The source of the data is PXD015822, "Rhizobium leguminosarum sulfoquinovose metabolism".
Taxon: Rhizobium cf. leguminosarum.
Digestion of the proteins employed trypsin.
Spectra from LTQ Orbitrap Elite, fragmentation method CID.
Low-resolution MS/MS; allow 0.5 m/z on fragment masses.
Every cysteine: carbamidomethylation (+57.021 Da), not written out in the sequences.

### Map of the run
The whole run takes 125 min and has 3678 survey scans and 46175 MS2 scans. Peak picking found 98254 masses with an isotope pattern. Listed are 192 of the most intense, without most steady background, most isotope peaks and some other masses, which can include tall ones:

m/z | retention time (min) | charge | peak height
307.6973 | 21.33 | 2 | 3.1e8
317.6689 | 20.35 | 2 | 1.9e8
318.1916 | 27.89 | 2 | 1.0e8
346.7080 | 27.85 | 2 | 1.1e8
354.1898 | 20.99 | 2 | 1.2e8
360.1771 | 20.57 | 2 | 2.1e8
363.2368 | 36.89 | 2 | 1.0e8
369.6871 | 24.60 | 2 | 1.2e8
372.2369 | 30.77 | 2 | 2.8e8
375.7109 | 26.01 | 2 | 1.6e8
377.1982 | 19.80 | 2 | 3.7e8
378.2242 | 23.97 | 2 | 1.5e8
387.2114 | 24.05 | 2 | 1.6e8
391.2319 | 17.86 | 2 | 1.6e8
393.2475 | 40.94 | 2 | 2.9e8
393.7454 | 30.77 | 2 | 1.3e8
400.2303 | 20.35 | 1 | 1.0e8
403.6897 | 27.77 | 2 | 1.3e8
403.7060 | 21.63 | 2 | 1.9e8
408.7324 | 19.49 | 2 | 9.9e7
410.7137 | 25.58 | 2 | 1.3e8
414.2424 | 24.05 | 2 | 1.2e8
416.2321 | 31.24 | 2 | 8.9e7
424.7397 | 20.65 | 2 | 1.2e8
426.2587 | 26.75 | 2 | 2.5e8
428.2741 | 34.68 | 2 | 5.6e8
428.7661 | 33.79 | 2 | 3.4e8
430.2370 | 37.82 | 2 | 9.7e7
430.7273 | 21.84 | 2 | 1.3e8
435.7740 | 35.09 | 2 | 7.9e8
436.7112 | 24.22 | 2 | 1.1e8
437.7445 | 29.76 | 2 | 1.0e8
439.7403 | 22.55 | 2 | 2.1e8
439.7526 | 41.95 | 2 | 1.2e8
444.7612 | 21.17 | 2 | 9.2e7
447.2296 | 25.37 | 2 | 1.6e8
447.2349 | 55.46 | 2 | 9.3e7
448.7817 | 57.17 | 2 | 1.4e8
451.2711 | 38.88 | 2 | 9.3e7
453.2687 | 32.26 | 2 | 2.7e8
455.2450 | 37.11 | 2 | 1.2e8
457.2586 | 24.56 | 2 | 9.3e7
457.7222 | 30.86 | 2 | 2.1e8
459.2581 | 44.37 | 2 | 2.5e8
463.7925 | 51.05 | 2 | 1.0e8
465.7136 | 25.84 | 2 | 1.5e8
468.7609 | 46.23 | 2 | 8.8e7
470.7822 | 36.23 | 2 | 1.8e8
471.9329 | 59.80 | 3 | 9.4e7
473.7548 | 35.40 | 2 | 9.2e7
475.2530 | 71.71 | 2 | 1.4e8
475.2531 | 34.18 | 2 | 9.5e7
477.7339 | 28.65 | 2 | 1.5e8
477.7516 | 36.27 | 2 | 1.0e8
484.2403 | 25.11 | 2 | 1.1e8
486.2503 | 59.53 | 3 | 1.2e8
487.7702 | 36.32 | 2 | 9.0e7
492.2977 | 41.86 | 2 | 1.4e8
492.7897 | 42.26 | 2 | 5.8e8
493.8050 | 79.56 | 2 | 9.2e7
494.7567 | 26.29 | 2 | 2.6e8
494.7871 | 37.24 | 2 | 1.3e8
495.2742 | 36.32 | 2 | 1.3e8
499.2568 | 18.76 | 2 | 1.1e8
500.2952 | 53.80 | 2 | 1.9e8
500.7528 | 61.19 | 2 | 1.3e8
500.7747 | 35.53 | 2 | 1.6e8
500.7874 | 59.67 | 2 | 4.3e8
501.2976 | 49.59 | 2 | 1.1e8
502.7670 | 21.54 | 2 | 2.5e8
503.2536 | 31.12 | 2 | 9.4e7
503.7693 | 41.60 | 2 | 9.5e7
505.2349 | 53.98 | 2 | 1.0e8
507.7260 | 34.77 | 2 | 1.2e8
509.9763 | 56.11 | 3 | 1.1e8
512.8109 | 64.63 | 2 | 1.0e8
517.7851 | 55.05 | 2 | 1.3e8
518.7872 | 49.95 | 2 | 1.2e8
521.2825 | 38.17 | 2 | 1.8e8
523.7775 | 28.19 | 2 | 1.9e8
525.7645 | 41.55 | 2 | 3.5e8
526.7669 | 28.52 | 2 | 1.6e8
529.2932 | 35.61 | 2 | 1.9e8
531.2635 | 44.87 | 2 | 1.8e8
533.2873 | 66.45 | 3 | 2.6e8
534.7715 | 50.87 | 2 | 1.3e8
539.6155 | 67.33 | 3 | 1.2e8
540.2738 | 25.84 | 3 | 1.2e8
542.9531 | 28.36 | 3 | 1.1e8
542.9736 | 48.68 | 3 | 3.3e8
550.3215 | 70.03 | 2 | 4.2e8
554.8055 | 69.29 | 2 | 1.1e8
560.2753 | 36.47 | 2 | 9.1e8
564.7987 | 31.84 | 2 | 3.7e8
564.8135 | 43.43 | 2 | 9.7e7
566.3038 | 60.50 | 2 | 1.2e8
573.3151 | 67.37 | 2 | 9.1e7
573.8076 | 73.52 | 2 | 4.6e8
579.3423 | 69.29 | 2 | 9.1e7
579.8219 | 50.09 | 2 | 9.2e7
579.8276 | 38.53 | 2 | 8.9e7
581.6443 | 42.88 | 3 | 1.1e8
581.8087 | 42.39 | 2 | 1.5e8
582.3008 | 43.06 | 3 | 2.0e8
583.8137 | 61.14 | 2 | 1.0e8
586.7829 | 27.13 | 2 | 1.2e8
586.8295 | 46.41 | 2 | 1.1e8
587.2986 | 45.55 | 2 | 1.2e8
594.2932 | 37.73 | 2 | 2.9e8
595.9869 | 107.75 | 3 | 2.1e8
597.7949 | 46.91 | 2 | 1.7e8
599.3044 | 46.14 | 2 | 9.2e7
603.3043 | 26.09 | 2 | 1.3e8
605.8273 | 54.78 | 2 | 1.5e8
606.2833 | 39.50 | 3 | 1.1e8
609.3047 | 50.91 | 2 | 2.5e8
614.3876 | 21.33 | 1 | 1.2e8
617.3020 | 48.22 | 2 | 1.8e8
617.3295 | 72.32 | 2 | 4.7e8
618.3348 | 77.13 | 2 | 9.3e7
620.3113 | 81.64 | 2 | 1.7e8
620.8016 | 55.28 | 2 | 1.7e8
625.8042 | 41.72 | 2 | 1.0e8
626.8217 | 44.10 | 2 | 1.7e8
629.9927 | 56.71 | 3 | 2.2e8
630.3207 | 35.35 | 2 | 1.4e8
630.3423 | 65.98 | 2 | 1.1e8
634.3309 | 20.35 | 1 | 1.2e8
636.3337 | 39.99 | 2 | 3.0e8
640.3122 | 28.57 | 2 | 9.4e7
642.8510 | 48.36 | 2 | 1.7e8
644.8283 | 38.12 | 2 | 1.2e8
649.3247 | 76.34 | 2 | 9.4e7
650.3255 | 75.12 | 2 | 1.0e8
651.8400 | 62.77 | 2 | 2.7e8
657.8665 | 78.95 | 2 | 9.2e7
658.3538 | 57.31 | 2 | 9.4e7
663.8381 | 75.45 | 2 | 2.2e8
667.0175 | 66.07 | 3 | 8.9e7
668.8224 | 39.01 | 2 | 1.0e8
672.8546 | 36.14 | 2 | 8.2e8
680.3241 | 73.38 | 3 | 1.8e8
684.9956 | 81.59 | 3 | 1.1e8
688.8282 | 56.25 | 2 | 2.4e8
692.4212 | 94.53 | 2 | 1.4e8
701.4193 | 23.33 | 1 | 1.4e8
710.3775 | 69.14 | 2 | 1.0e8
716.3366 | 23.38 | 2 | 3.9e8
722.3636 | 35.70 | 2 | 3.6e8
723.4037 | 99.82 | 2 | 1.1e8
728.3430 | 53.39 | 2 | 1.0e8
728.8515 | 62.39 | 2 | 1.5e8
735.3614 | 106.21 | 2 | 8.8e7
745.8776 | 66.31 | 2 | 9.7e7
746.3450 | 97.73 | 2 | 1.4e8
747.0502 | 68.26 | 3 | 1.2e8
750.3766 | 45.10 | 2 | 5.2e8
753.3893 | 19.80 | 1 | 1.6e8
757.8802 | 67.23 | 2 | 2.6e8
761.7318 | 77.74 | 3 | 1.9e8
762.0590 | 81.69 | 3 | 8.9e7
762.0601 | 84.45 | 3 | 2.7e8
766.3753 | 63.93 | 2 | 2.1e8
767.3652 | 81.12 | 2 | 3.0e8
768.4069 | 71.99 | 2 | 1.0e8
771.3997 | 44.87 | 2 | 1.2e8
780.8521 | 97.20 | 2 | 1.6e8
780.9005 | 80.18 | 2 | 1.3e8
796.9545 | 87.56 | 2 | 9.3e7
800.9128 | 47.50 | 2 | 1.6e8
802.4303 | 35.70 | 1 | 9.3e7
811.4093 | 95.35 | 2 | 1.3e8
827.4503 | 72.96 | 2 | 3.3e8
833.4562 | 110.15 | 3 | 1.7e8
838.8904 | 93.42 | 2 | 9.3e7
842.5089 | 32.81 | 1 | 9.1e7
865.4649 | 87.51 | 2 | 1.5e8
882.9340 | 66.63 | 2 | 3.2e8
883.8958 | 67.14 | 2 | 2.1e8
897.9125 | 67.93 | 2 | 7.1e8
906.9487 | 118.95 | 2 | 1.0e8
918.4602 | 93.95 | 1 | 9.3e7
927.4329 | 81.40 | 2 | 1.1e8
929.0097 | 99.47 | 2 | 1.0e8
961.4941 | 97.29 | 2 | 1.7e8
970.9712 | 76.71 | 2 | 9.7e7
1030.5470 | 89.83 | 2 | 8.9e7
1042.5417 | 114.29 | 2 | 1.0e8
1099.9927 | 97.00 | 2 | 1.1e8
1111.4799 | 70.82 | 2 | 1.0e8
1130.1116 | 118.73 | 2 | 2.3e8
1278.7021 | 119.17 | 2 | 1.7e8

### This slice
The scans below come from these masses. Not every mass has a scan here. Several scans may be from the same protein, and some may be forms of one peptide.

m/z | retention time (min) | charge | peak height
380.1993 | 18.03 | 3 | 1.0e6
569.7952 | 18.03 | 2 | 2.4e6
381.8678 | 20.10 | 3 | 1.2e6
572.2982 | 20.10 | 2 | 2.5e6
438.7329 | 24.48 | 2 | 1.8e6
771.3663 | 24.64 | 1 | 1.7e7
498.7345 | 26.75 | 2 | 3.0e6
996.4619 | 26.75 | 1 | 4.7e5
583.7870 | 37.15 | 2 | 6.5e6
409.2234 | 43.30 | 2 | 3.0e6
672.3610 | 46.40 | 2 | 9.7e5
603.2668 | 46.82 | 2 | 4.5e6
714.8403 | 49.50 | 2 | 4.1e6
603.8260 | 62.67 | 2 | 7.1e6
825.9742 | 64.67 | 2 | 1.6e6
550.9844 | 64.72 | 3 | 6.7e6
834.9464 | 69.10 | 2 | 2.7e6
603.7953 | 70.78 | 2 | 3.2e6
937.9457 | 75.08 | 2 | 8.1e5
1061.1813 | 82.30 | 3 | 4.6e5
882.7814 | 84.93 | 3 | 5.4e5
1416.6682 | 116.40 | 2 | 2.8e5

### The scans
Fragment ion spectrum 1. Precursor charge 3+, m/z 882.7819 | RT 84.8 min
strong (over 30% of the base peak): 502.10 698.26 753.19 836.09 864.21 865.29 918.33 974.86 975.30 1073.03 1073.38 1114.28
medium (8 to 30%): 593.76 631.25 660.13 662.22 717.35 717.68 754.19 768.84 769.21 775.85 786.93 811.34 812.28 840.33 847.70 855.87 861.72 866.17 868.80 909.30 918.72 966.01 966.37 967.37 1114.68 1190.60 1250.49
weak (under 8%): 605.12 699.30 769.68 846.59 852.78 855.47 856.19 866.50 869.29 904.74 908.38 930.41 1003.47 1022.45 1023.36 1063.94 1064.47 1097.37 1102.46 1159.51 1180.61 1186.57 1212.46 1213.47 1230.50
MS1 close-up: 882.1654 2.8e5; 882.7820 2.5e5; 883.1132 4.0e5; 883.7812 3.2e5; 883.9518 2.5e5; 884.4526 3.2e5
Top hit: YLVTDDDRVIMASEAGVLPVPEEK (0.90)
Source protein: Glutamate synthase [NADPH] large chain (gltB, A0A7Y2W3V0, Rhizobium laguerreae)
Fragment annotation:
m/z 502.10: y4
m/z 698.26: y6 +PV
m/z 811.34: y7 +L
m/z 967.37: y9 +GV
m/z 1190.60: b10
m/z 840.33: b15++
m/z 868.80: b16++ +G
m/z 918.33: b17++ +V
m/z 975.30: b18++ +L
m/z 1023.36: b19++ +P
m/z 1073.38: b20++ +V
m/z 1250.49: b23++ +PEE
m/z 909.30: b17-H2O++
m/z 966.01: b18-H2O++
m/z 1063.94: b20-H2O++
m/z 699.30: y6 isotope
m/z 812.28: y7 isotope

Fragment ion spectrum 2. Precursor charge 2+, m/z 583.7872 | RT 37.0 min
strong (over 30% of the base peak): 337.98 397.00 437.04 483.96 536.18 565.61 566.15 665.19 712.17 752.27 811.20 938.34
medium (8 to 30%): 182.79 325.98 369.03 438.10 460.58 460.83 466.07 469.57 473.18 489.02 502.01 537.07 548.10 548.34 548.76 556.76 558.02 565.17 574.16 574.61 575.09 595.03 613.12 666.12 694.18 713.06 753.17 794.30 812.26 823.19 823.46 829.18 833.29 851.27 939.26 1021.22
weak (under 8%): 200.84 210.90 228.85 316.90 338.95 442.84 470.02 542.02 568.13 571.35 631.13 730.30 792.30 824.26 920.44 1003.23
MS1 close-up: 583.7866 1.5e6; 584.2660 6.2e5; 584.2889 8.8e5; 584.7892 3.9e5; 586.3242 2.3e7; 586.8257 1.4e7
Top hit: EVDASEVVYR (0.99)
Source protein: Glutamate synthase [NADPH] large chain (gltB, A0A7Y2W3V0, Rhizobium laguerreae)
Fragment annotation:
m/z 337.98: y2 +YR
m/z 437.04: y3 +V
m/z 536.18: y4 +V
m/z 665.19: y5 +E
m/z 752.27: y6 +S
m/z 823.19: y7 +A
m/z 938.34: y8 +D
m/z 469.57: y8++
m/z 228.85: b2 +EV
m/z 502.01: b5 +DAS
m/z 631.13: b6 +E
m/z 730.30: b7 +V
m/z 829.18: b8 +V
m/z 920.44: y8-H2O
m/z 210.90: b2-H2O
m/z 325.98: b3-H2O
m/z 397.00: b4-H2O
m/z 483.96: b5-H2O
m/z 613.12: b6-H2O
m/z 712.17: b7-H2O
m/z 811.20: b8-H2O
m/z 200.84: a2
m/z 574.61: precursor-H2O++
m/z 438.10: y3 isotope
m/z 537.07: y4 isotope
m/z 666.12: y5 isotope
m/z 713.06: b7-H2O isotope
m/z 753.17: y6 isotope
m/z 812.26: b8-H2O isotope
m/z 939.26: y8 isotope

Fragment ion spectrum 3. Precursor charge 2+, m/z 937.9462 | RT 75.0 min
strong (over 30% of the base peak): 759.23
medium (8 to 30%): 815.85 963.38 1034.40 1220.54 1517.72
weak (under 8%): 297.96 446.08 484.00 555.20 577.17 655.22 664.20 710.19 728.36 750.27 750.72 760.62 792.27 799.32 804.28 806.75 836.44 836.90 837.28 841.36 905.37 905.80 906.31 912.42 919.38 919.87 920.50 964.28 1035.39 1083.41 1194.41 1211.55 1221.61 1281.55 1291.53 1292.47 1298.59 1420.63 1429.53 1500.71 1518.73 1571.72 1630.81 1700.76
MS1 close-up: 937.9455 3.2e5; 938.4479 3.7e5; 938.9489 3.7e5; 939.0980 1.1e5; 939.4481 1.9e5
Top hit: MLIPEAWAGNQSMAAER (0.99)
Source protein: Glutamate synthase [NADPH] large chain (gltB, A0A7Y2W3V0, Rhizobium laguerreae)
Fragment annotation:
m/z 446.08: y4
m/z 664.20: y6 +SM
m/z 792.27: y7 +Q
m/z 906.31: y8 +N
m/z 963.38: y9 +G
m/z 1034.40: y10 +A
m/z 1220.54: y11 +W
m/z 1291.53: y12 +A
m/z 1517.72: y14 +PE
m/z 759.23: y14++
m/z 815.85: y15++ +I
m/z 841.36: b7
m/z 912.42: b8 +A
m/z 1211.55: b11 +GNQ
m/z 1298.59: b12 +S
m/z 1500.71: b14 +MA
m/z 1571.72: b15 +A
m/z 1700.76: b16 +E
m/z 750.27: y14-H2O++
m/z 1281.55: b12-NH3
m/z 964.28: y9 isotope
m/z 1035.39: y10 isotope
m/z 1221.61: y11 isotope
m/z 1292.47: y12 isotope
m/z 1518.73: y14 isotope

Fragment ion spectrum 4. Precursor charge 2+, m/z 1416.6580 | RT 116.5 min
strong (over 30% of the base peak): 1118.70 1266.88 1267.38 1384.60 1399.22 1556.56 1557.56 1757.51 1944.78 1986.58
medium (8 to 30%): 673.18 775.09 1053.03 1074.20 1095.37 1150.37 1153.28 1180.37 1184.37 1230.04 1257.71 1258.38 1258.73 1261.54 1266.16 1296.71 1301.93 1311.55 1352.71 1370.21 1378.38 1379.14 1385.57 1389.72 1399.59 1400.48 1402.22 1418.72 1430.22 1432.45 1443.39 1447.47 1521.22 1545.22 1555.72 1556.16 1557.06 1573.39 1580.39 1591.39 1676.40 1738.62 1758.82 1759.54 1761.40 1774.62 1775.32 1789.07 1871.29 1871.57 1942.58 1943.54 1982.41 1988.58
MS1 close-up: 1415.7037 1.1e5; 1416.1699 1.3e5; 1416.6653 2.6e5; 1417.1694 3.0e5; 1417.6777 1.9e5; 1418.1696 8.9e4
Top hit: unidentified

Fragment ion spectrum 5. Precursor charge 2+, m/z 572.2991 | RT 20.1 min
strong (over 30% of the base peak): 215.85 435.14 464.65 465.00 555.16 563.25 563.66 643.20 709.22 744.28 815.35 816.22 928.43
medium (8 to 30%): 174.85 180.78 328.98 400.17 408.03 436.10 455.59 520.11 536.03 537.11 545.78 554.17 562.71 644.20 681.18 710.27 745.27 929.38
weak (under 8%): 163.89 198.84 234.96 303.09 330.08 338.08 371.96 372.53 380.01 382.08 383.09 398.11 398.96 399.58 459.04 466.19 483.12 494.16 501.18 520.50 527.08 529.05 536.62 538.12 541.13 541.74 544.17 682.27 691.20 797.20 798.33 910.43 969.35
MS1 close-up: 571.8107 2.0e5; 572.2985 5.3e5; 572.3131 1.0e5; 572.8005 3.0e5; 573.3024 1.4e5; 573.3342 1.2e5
Top hit: SQLATAHPYR (0.99)
Source protein: Glutamate synthase [NADPH] large chain (gltB, A0A7Y2W3V0, Rhizobium laguerreae)
Fragment annotation:
m/z 338.08: y2 +YR
m/z 435.14: y3 +P
m/z 643.20: y5 +AH
m/z 744.28: y6 +T
m/z 815.35: y7 +A
m/z 408.03: y7++
m/z 928.43: y8 +L
m/z 464.65: y8++
m/z 215.85: b2 +SQ
m/z 328.98: b3 +L
m/z 400.17: b4 +A
m/z 501.18: b5 +T
m/z 709.22: b7 +AH
m/z 969.35: b9 +PY
m/z 798.33: y7-NH3
m/z 910.43: y8-H2O
m/z 382.08: b4-H2O
m/z 483.12: b5-H2O
m/z 691.20: b7-H2O
m/z 544.17: a6
m/z 554.17: b6-H2O or y4-H2O
m/z 555.16: b6-NH3 or y4-NH3
m/z 563.25: precursor-H2O++
m/z 436.10: y3 isotope
m/z 644.20: y5 isotope
m/z 710.27: b7 isotope
m/z 745.27: y6 isotope
m/z 816.22: y7 isotope
m/z 929.38: y8 isotope

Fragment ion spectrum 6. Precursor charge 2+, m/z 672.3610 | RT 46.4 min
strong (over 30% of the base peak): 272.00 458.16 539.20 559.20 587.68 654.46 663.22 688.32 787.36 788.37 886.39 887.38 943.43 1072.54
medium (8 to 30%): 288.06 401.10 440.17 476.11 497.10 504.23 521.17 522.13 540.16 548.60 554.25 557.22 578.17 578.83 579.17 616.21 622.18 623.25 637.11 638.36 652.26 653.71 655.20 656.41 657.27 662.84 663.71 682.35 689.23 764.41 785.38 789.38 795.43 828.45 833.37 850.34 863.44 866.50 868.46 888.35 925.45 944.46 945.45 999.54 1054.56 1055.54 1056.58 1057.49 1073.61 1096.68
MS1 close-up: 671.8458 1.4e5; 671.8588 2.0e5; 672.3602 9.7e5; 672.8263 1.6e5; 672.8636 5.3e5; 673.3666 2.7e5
Top hit: TSVGLVVETGEPR (0.99)
Source protein: Glutamate synthase [NADPH] large chain (gltB, A0A7Y2W3V0, Rhizobium laguerreae)
Fragment annotation:
m/z 272.00: y2 +PR
m/z 401.10: y3 +E
m/z 559.20: y5 +TG
m/z 688.32: y6 +E
m/z 787.36: y7 +V
m/z 886.39: y8 +V
m/z 999.54: y9 +L
m/z 1056.58: y10 +G
m/z 288.06: b3 +TSV
m/z 557.22: b6 +GLV
m/z 785.38: b8 +VE
m/z 943.43: b10 +TG
m/z 1072.54: b11 +E
m/z 539.20: b6-H2O
m/z 925.45: b10-H2O
m/z 1054.56: b11-H2O
m/z 440.17: b5-H2O or y4-H2O
m/z 458.16: y4 or b5
m/z 868.46: b9-H2O or y8-H2O
m/z 663.22: precursor-H2O++
m/z 540.16: b6-H2O isotope
m/z 689.23: y6 isotope
m/z 788.37: y7 isotope
m/z 887.38: y8 isotope
m/z 944.46: b10 isotope
m/z 1055.54: b11-H2O isotope
m/z 1057.49: y10 isotope
m/z 1073.61: b11 isotope

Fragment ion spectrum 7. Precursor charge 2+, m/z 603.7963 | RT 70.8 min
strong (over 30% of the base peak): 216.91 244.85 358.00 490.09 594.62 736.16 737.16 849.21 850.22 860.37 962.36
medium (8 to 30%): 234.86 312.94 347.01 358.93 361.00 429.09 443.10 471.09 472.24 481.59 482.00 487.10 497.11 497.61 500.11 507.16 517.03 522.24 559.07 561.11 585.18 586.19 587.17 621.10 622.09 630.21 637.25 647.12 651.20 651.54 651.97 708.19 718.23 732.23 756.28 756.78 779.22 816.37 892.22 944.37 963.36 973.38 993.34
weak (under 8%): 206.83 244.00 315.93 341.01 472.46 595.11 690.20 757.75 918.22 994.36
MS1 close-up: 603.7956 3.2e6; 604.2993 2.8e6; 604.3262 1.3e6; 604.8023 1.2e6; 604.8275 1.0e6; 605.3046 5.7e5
Top hit: MLLIDMEEGR (0.99)
Source protein: Glutamate synthase [NADPH] large chain (gltB, A0A7Y2W3V0, Rhizobium laguerreae)
Fragment annotation:
m/z 361.00: y3 +EGR
m/z 490.09: y4 +E
m/z 621.10: y5 +M
m/z 736.16: y6 +D
m/z 849.21: y7 +I
m/z 962.36: y8 +L
m/z 481.59: y8++
m/z 244.85: b2 +ML
m/z 358.00: b3 +L
m/z 471.09: b4 +I
m/z 586.19: b5 +D
m/z 341.01: b3-NH3
m/z 216.91: a2
m/z 443.10: a4
m/z 594.62: precursor-H2O++
m/z 358.93: b3 isotope
m/z 737.16: y6 isotope
m/z 850.22: y7 isotope
m/z 963.36: y8 isotope

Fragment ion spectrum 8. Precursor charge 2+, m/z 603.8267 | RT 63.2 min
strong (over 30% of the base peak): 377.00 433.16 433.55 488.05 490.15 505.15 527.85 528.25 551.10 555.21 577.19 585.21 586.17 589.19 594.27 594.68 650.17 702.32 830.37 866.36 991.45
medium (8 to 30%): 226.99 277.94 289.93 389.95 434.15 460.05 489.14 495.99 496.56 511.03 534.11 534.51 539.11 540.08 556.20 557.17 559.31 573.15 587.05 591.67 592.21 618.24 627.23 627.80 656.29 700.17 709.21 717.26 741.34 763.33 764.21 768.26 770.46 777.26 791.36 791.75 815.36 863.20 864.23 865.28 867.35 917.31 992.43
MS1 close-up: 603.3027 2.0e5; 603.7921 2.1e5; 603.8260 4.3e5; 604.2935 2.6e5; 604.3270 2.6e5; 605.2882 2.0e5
Top hit: GGYNIIVLSDR (0.50); else GGYNILVLSDR (0.50)
Source protein: Glutamate synthase [NADPH] large chain (gltB, A0A7Y2W3V0, Rhizobium laguerreae)
Fragment annotation for the leading candidate:
m/z 289.93: y2 +DR
m/z 377.00: y3 +S
m/z 490.15: y4 +L
m/z 589.19: y5 +V
m/z 702.32: y6 +I
m/z 815.36: y7 +I
m/z 277.94: b3 +GGY
m/z 505.15: b5 +NI
m/z 618.24: b6 +I
m/z 717.26: b7 +V
m/z 830.37: b8 +L
m/z 917.31: b9 +S
m/z 700.17: b7-NH3
m/z 594.68: precursor-H2O++

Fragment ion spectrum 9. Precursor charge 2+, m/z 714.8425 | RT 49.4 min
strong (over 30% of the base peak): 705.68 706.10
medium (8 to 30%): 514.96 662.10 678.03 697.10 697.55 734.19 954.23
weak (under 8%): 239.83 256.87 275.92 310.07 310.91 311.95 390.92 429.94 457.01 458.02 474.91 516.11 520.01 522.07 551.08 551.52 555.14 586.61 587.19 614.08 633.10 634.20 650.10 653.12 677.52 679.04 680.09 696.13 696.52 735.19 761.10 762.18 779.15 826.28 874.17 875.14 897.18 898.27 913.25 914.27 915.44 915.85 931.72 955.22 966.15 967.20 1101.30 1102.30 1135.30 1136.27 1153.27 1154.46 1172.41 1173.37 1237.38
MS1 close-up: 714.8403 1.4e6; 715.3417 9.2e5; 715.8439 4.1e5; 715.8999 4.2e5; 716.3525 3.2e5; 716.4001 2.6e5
Top hit: QQAFGYTLEDTR (0.99)
Source protein: Glutamate synthase [NADPH] large chain (gltB, A0A7Y2W3V0, Rhizobium laguerreae)
Fragment annotation:
m/z 275.92: y2 +TR
m/z 390.92: y3 +D
m/z 520.01: y4 +E
m/z 633.10: y5 +L
m/z 734.19: y6 +T
m/z 897.18: y7 +Y
m/z 954.23: y8 +G
m/z 1101.30: y9 +F
m/z 551.08: y9++
m/z 1172.41: y10 +A
m/z 586.61: y10++
m/z 239.83: b2-NH3
m/z 310.91: b3-NH3
m/z 458.02: b4-NH3
m/z 514.96: b5-NH3
m/z 678.03: b6-NH3
m/z 779.15: b7-NH3
m/z 1135.30: b10-H2O
m/z 705.68: precursor-H2O++
m/z 516.11: b5-NH3 isotope
m/z 634.20: y5 isotope
m/z 679.04: b6-NH3 isotope
m/z 735.19: y6 isotope
m/z 898.27: y7 isotope
m/z 955.22: y8 isotope
m/z 1102.30: y9 isotope
m/z 1173.37: y10 isotope

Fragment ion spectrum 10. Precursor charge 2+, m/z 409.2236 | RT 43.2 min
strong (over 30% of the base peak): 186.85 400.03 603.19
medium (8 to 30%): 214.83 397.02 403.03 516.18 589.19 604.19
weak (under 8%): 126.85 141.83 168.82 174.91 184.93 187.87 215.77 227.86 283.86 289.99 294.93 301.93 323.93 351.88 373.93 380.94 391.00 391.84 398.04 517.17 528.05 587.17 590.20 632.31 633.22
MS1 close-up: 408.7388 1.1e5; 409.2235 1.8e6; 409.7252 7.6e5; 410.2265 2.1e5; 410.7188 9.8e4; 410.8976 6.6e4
Top hit: DVSLLDR (0.50); else DVSILDR (0.50)
Source protein: Glutamate synthase [NADPH] large chain (gltB, A0A7Y2W3V0, Rhizobium laguerreae)
Fragment annotation for the leading candidate:
m/z 289.99: y2 +DR
m/z 403.03: y3 +L
m/z 516.18: y4 +L
m/z 603.19: y5 +S
m/z 214.83: b2 +DV
m/z 301.93: b3 +S
m/z 528.05: b5 +LL
m/z 397.02: b4-H2O
m/z 186.85: a2
m/z 400.03: precursor-H2O++
m/z 398.04: b4-H2O isotope
m/z 517.17: y4 isotope
m/z 604.19: y5 isotope

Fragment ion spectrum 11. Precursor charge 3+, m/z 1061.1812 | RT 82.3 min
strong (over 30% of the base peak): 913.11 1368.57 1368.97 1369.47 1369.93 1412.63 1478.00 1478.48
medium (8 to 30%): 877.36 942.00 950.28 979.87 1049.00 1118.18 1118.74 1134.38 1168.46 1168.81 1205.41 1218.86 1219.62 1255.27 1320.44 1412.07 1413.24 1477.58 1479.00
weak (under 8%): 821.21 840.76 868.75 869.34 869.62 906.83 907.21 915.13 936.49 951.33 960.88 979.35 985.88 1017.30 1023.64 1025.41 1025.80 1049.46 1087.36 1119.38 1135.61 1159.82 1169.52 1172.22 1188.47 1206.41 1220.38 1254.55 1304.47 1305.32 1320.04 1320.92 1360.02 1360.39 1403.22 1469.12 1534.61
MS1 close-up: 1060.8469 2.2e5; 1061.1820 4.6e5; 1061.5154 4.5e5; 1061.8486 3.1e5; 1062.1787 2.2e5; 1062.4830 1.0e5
Top hit: ILMSPMATTGQEAIGSMGTDTPISAMSEKPK picked at isotope +1 (0.99)
Source protein: Glutamate synthase [NADPH] large chain (gltB, A0A7Y2W3V0, Rhizobium laguerreae)
Fragment annotation:
m/z 877.36: y8
m/z 1118.18: y22++
m/z 1168.81: y23++ +T
m/z 1320.44: y26++ +MAT
m/z 1368.97: y27++ +P
m/z 913.11: y27+++
m/z 1412.63: y28++ +S
m/z 942.00: y28+++
m/z 1478.00: y29++ +M

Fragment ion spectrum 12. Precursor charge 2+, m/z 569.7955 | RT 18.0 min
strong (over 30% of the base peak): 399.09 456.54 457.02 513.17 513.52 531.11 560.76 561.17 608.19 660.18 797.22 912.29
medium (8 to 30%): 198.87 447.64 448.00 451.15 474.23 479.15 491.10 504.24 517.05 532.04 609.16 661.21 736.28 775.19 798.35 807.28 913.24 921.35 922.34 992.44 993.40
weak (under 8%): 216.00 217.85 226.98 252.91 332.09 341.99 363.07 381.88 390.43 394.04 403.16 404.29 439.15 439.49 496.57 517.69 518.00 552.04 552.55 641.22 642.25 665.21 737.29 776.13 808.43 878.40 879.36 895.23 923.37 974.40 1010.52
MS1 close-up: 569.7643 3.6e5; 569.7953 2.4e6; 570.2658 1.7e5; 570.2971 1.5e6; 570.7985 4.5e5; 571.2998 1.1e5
Top hit: ILDHEGAANAK (0.99)
Source protein: Glutamate synthase [NADPH] large chain (gltB, A0A7Y2W3V0, Rhizobium laguerreae)
Fragment annotation:
m/z 332.09: y3 +NAK
m/z 403.16: y4 +A
m/z 474.23: y5 +A
m/z 531.11: y6 +G
m/z 660.18: y7 +E
m/z 797.22: y8 +H
m/z 399.09: y8++
m/z 912.29: y9 +D
m/z 456.54: y9++
m/z 513.17: y10++ +L
m/z 226.98: b2 +IL
m/z 341.99: b3 +D
m/z 479.15: b4 +H
m/z 608.19: b5 +E
m/z 665.21: b6 +G
m/z 736.28: b7 +A
m/z 807.28: b8 +A
m/z 921.35: b9 +N
m/z 992.44: b10 +A
m/z 895.23: y9-NH3
m/z 447.64: y9-H2O++
m/z 504.24: y10-H2O++
m/z 974.40: b10-H2O
m/z 451.15: a4
m/z 560.76: precursor-H2O++
m/z 532.04: y6 isotope
m/z 609.16: b5 isotope
m/z 661.21: y7 isotope
m/z 737.29: b7 isotope
m/z 798.35: y8 isotope
m/z 808.43: b8 isotope
m/z 913.24: y9 isotope
m/z 993.40: b10 isotope

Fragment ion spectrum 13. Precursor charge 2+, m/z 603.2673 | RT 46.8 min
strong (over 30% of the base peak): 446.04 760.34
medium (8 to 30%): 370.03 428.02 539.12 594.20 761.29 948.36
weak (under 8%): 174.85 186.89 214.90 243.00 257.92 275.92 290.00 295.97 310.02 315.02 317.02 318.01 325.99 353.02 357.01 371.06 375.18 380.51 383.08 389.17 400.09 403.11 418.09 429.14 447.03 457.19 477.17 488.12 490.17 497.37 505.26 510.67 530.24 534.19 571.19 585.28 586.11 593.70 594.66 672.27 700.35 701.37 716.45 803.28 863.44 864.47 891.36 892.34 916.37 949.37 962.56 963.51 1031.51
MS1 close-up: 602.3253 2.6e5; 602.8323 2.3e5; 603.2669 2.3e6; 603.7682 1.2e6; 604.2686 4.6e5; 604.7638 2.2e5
Top hit: GAEGMPEMLDR (0.99)
Source protein: Glutamate synthase [NADPH] large chain (gltB, A0A7Y2W3V0, Rhizobium laguerreae)
Fragment annotation:
m/z 290.00: y2 +DR
m/z 403.11: y3 +L
m/z 534.19: y4 +M
m/z 760.34: y6 +PE
m/z 380.51: y6++
m/z 891.36: y7 +M
m/z 948.36: y8 +G
m/z 539.12: y9++ +E
m/z 257.92: b3 +GAE
m/z 446.04: b5 +GM
m/z 916.37: b9
m/z 428.02: b5-H2O
m/z 418.09: a5
m/z 594.20: precursor-H2O++
m/z 429.14: b5-H2O isotope
m/z 447.03: b5 isotope
m/z 761.29: y6 isotope
m/z 892.34: y7 isotope
m/z 949.37: y8 isotope

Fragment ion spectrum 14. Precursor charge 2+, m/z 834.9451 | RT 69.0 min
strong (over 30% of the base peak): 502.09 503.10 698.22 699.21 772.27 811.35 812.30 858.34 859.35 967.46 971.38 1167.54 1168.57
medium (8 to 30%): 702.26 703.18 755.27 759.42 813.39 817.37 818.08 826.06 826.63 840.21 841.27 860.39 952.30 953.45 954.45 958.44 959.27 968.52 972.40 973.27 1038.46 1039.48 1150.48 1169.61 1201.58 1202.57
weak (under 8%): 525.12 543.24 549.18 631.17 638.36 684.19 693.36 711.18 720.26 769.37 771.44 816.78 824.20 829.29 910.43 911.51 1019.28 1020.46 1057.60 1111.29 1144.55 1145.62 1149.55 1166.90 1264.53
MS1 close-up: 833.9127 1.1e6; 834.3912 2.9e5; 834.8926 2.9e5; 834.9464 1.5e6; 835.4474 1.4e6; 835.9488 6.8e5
Against scan 1, this peptide measures about 977.45 Da lighter. The peaks in common include that scan's y6, y7 and y9.
Top hit: VIMASEAGVLPVPEEK (0.99)
Source protein: Glutamate synthase [NADPH] large chain (gltB, A0A7Y2W3V0, Rhizobium laguerreae)
Fragment annotation:
m/z 698.22: y6
m/z 811.35: y7 +L
m/z 910.43: y8 +V
m/z 967.46: y9 +G
m/z 1038.46: y10 +A
m/z 1167.54: y11 +E
m/z 631.17: b6
m/z 702.26: b7 +A
m/z 858.34: b9 +GV
m/z 971.38: b10 +L
m/z 1264.53: b13 +PVP
m/z 1020.46: y10-H2O
m/z 1150.48: y11-NH3
m/z 684.19: b7-H2O
m/z 953.45: b10-H2O
m/z 502.09: y4 or b5
m/z 826.06: precursor-H2O++
m/z 699.21: y6 isotope
m/z 812.30: y7 isotope
m/z 911.51: y8 isotope
m/z 968.52: y9 isotope
m/z 972.40: b10 isotope
m/z 1168.57: y11 isotope

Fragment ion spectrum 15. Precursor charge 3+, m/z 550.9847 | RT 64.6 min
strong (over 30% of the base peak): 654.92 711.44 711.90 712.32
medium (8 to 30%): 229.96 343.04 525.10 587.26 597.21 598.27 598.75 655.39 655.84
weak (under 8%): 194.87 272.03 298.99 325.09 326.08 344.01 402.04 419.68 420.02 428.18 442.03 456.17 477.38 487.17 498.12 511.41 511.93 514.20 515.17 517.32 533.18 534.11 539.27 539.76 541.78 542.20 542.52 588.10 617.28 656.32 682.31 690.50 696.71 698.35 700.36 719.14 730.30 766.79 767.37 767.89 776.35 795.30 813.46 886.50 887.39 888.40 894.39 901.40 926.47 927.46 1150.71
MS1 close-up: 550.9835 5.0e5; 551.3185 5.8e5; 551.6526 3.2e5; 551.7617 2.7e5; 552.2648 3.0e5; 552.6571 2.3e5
Top hit: TQLILEDLKPVEPR (0.99)
Source protein: Glutamate synthase [NADPH] large chain (gltB, A0A7Y2W3V0, Rhizobium laguerreae)
Fragment annotation:
m/z 272.03: y2 +PR
m/z 597.21: y5 +PVE
m/z 419.68: y7++ +LK
m/z 541.78: y9++ +ED
m/z 598.27: y10++ +L
m/z 654.92: y11++ +I
m/z 711.44: y12++ +L
m/z 229.96: b2 +TQ
m/z 343.04: b3 +L
m/z 456.17: b4 +I
m/z 698.35: b6 +LE
m/z 813.46: b7 +D
m/z 926.47: b8 +L
m/z 927.46: b8 isotope

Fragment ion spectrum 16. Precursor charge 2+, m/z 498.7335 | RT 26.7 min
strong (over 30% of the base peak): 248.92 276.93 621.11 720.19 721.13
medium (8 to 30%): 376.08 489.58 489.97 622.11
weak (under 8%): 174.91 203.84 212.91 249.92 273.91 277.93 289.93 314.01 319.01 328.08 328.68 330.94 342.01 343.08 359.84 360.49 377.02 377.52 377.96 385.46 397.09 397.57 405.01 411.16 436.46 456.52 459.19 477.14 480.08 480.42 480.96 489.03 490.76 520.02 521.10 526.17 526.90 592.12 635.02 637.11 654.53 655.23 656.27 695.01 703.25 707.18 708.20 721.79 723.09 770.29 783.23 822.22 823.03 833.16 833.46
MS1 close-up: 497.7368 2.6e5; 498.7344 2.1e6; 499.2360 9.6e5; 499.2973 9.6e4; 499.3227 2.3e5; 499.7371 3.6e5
Top hit: YLVTDDDR (0.99)
Source protein: Glutamate synthase [NADPH] large chain (gltB, A0A7Y2W3V0, Rhizobium laguerreae)
Fragment annotation:
m/z 174.91: y1 +R
m/z 289.93: y2 +D
m/z 405.01: y3 +D
m/z 520.02: y4 +D
m/z 621.11: y5 +T
m/z 720.19: y6 +V
m/z 276.93: b2 +YL
m/z 376.08: b3 +V
m/z 477.14: b4 +T
m/z 707.18: b6 +DD
m/z 822.22: b7 +D
m/z 248.92: a2
m/z 489.58: precursor-H2O++
m/z 377.02: b3 isotope
m/z 521.10: y4 isotope
m/z 622.11: y5 isotope
m/z 708.20: b6 isotope
m/z 721.13: y6 isotope
m/z 823.03: b7 isotope

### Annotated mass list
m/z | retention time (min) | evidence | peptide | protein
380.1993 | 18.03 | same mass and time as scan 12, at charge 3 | ILDHEGAANAK | gltB
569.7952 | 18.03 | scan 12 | ILDHEGAANAK | gltB
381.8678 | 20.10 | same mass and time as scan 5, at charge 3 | SQLATAHPYR | gltB
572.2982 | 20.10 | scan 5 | SQLATAHPYR | gltB
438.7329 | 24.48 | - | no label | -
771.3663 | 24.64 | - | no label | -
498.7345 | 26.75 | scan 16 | YLVTDDDR | gltB
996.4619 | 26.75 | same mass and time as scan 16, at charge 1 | YLVTDDDR | gltB
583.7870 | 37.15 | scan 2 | EVDASEVVYR | gltB
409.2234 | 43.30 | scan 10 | DVSLLDR (I or L uncertain) | gltB
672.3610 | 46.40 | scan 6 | TSVGLVVETGEPR | gltB
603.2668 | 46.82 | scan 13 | GAEGMPEMLDR | gltB
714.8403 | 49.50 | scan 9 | QQAFGYTLEDTR | gltB
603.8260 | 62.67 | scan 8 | GGYNIIVLSDR (I or L uncertain) | gltB
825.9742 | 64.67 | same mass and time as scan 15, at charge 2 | TQLILEDLKPVEPR | gltB
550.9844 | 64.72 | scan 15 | TQLILEDLKPVEPR | gltB
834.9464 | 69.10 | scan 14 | VIMASEAGVLPVPEEK | gltB
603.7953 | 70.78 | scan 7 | MLLIDMEEGR | gltB
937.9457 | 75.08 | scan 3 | MLIPEAWAGNQSMAAER | gltB
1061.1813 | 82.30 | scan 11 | ILMSPMATTGQEAIGSMGTDTPISAMSEKPK picked at isotope +1 | gltB
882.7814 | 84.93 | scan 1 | YLVTDDDRVIMASEAGVLPVPEEK | gltB
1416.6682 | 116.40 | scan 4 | no label | -

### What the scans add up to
- Scans 1, 2, 3, 5, 6, 7, 8, 9, 10, 11, 12, 13, 14, 15 and 16: 15 peptides of Glutamate synthase [NADPH] large chain (gltB, A0A7Y2W3V0, Rhizobium laguerreae). These scans cover residues 348-364, 406-429, 441-450, 459-468, 474-487, 492-541, 580-590, 631-641, 652-662, 691-703 and 740-749 of its 1573 residues.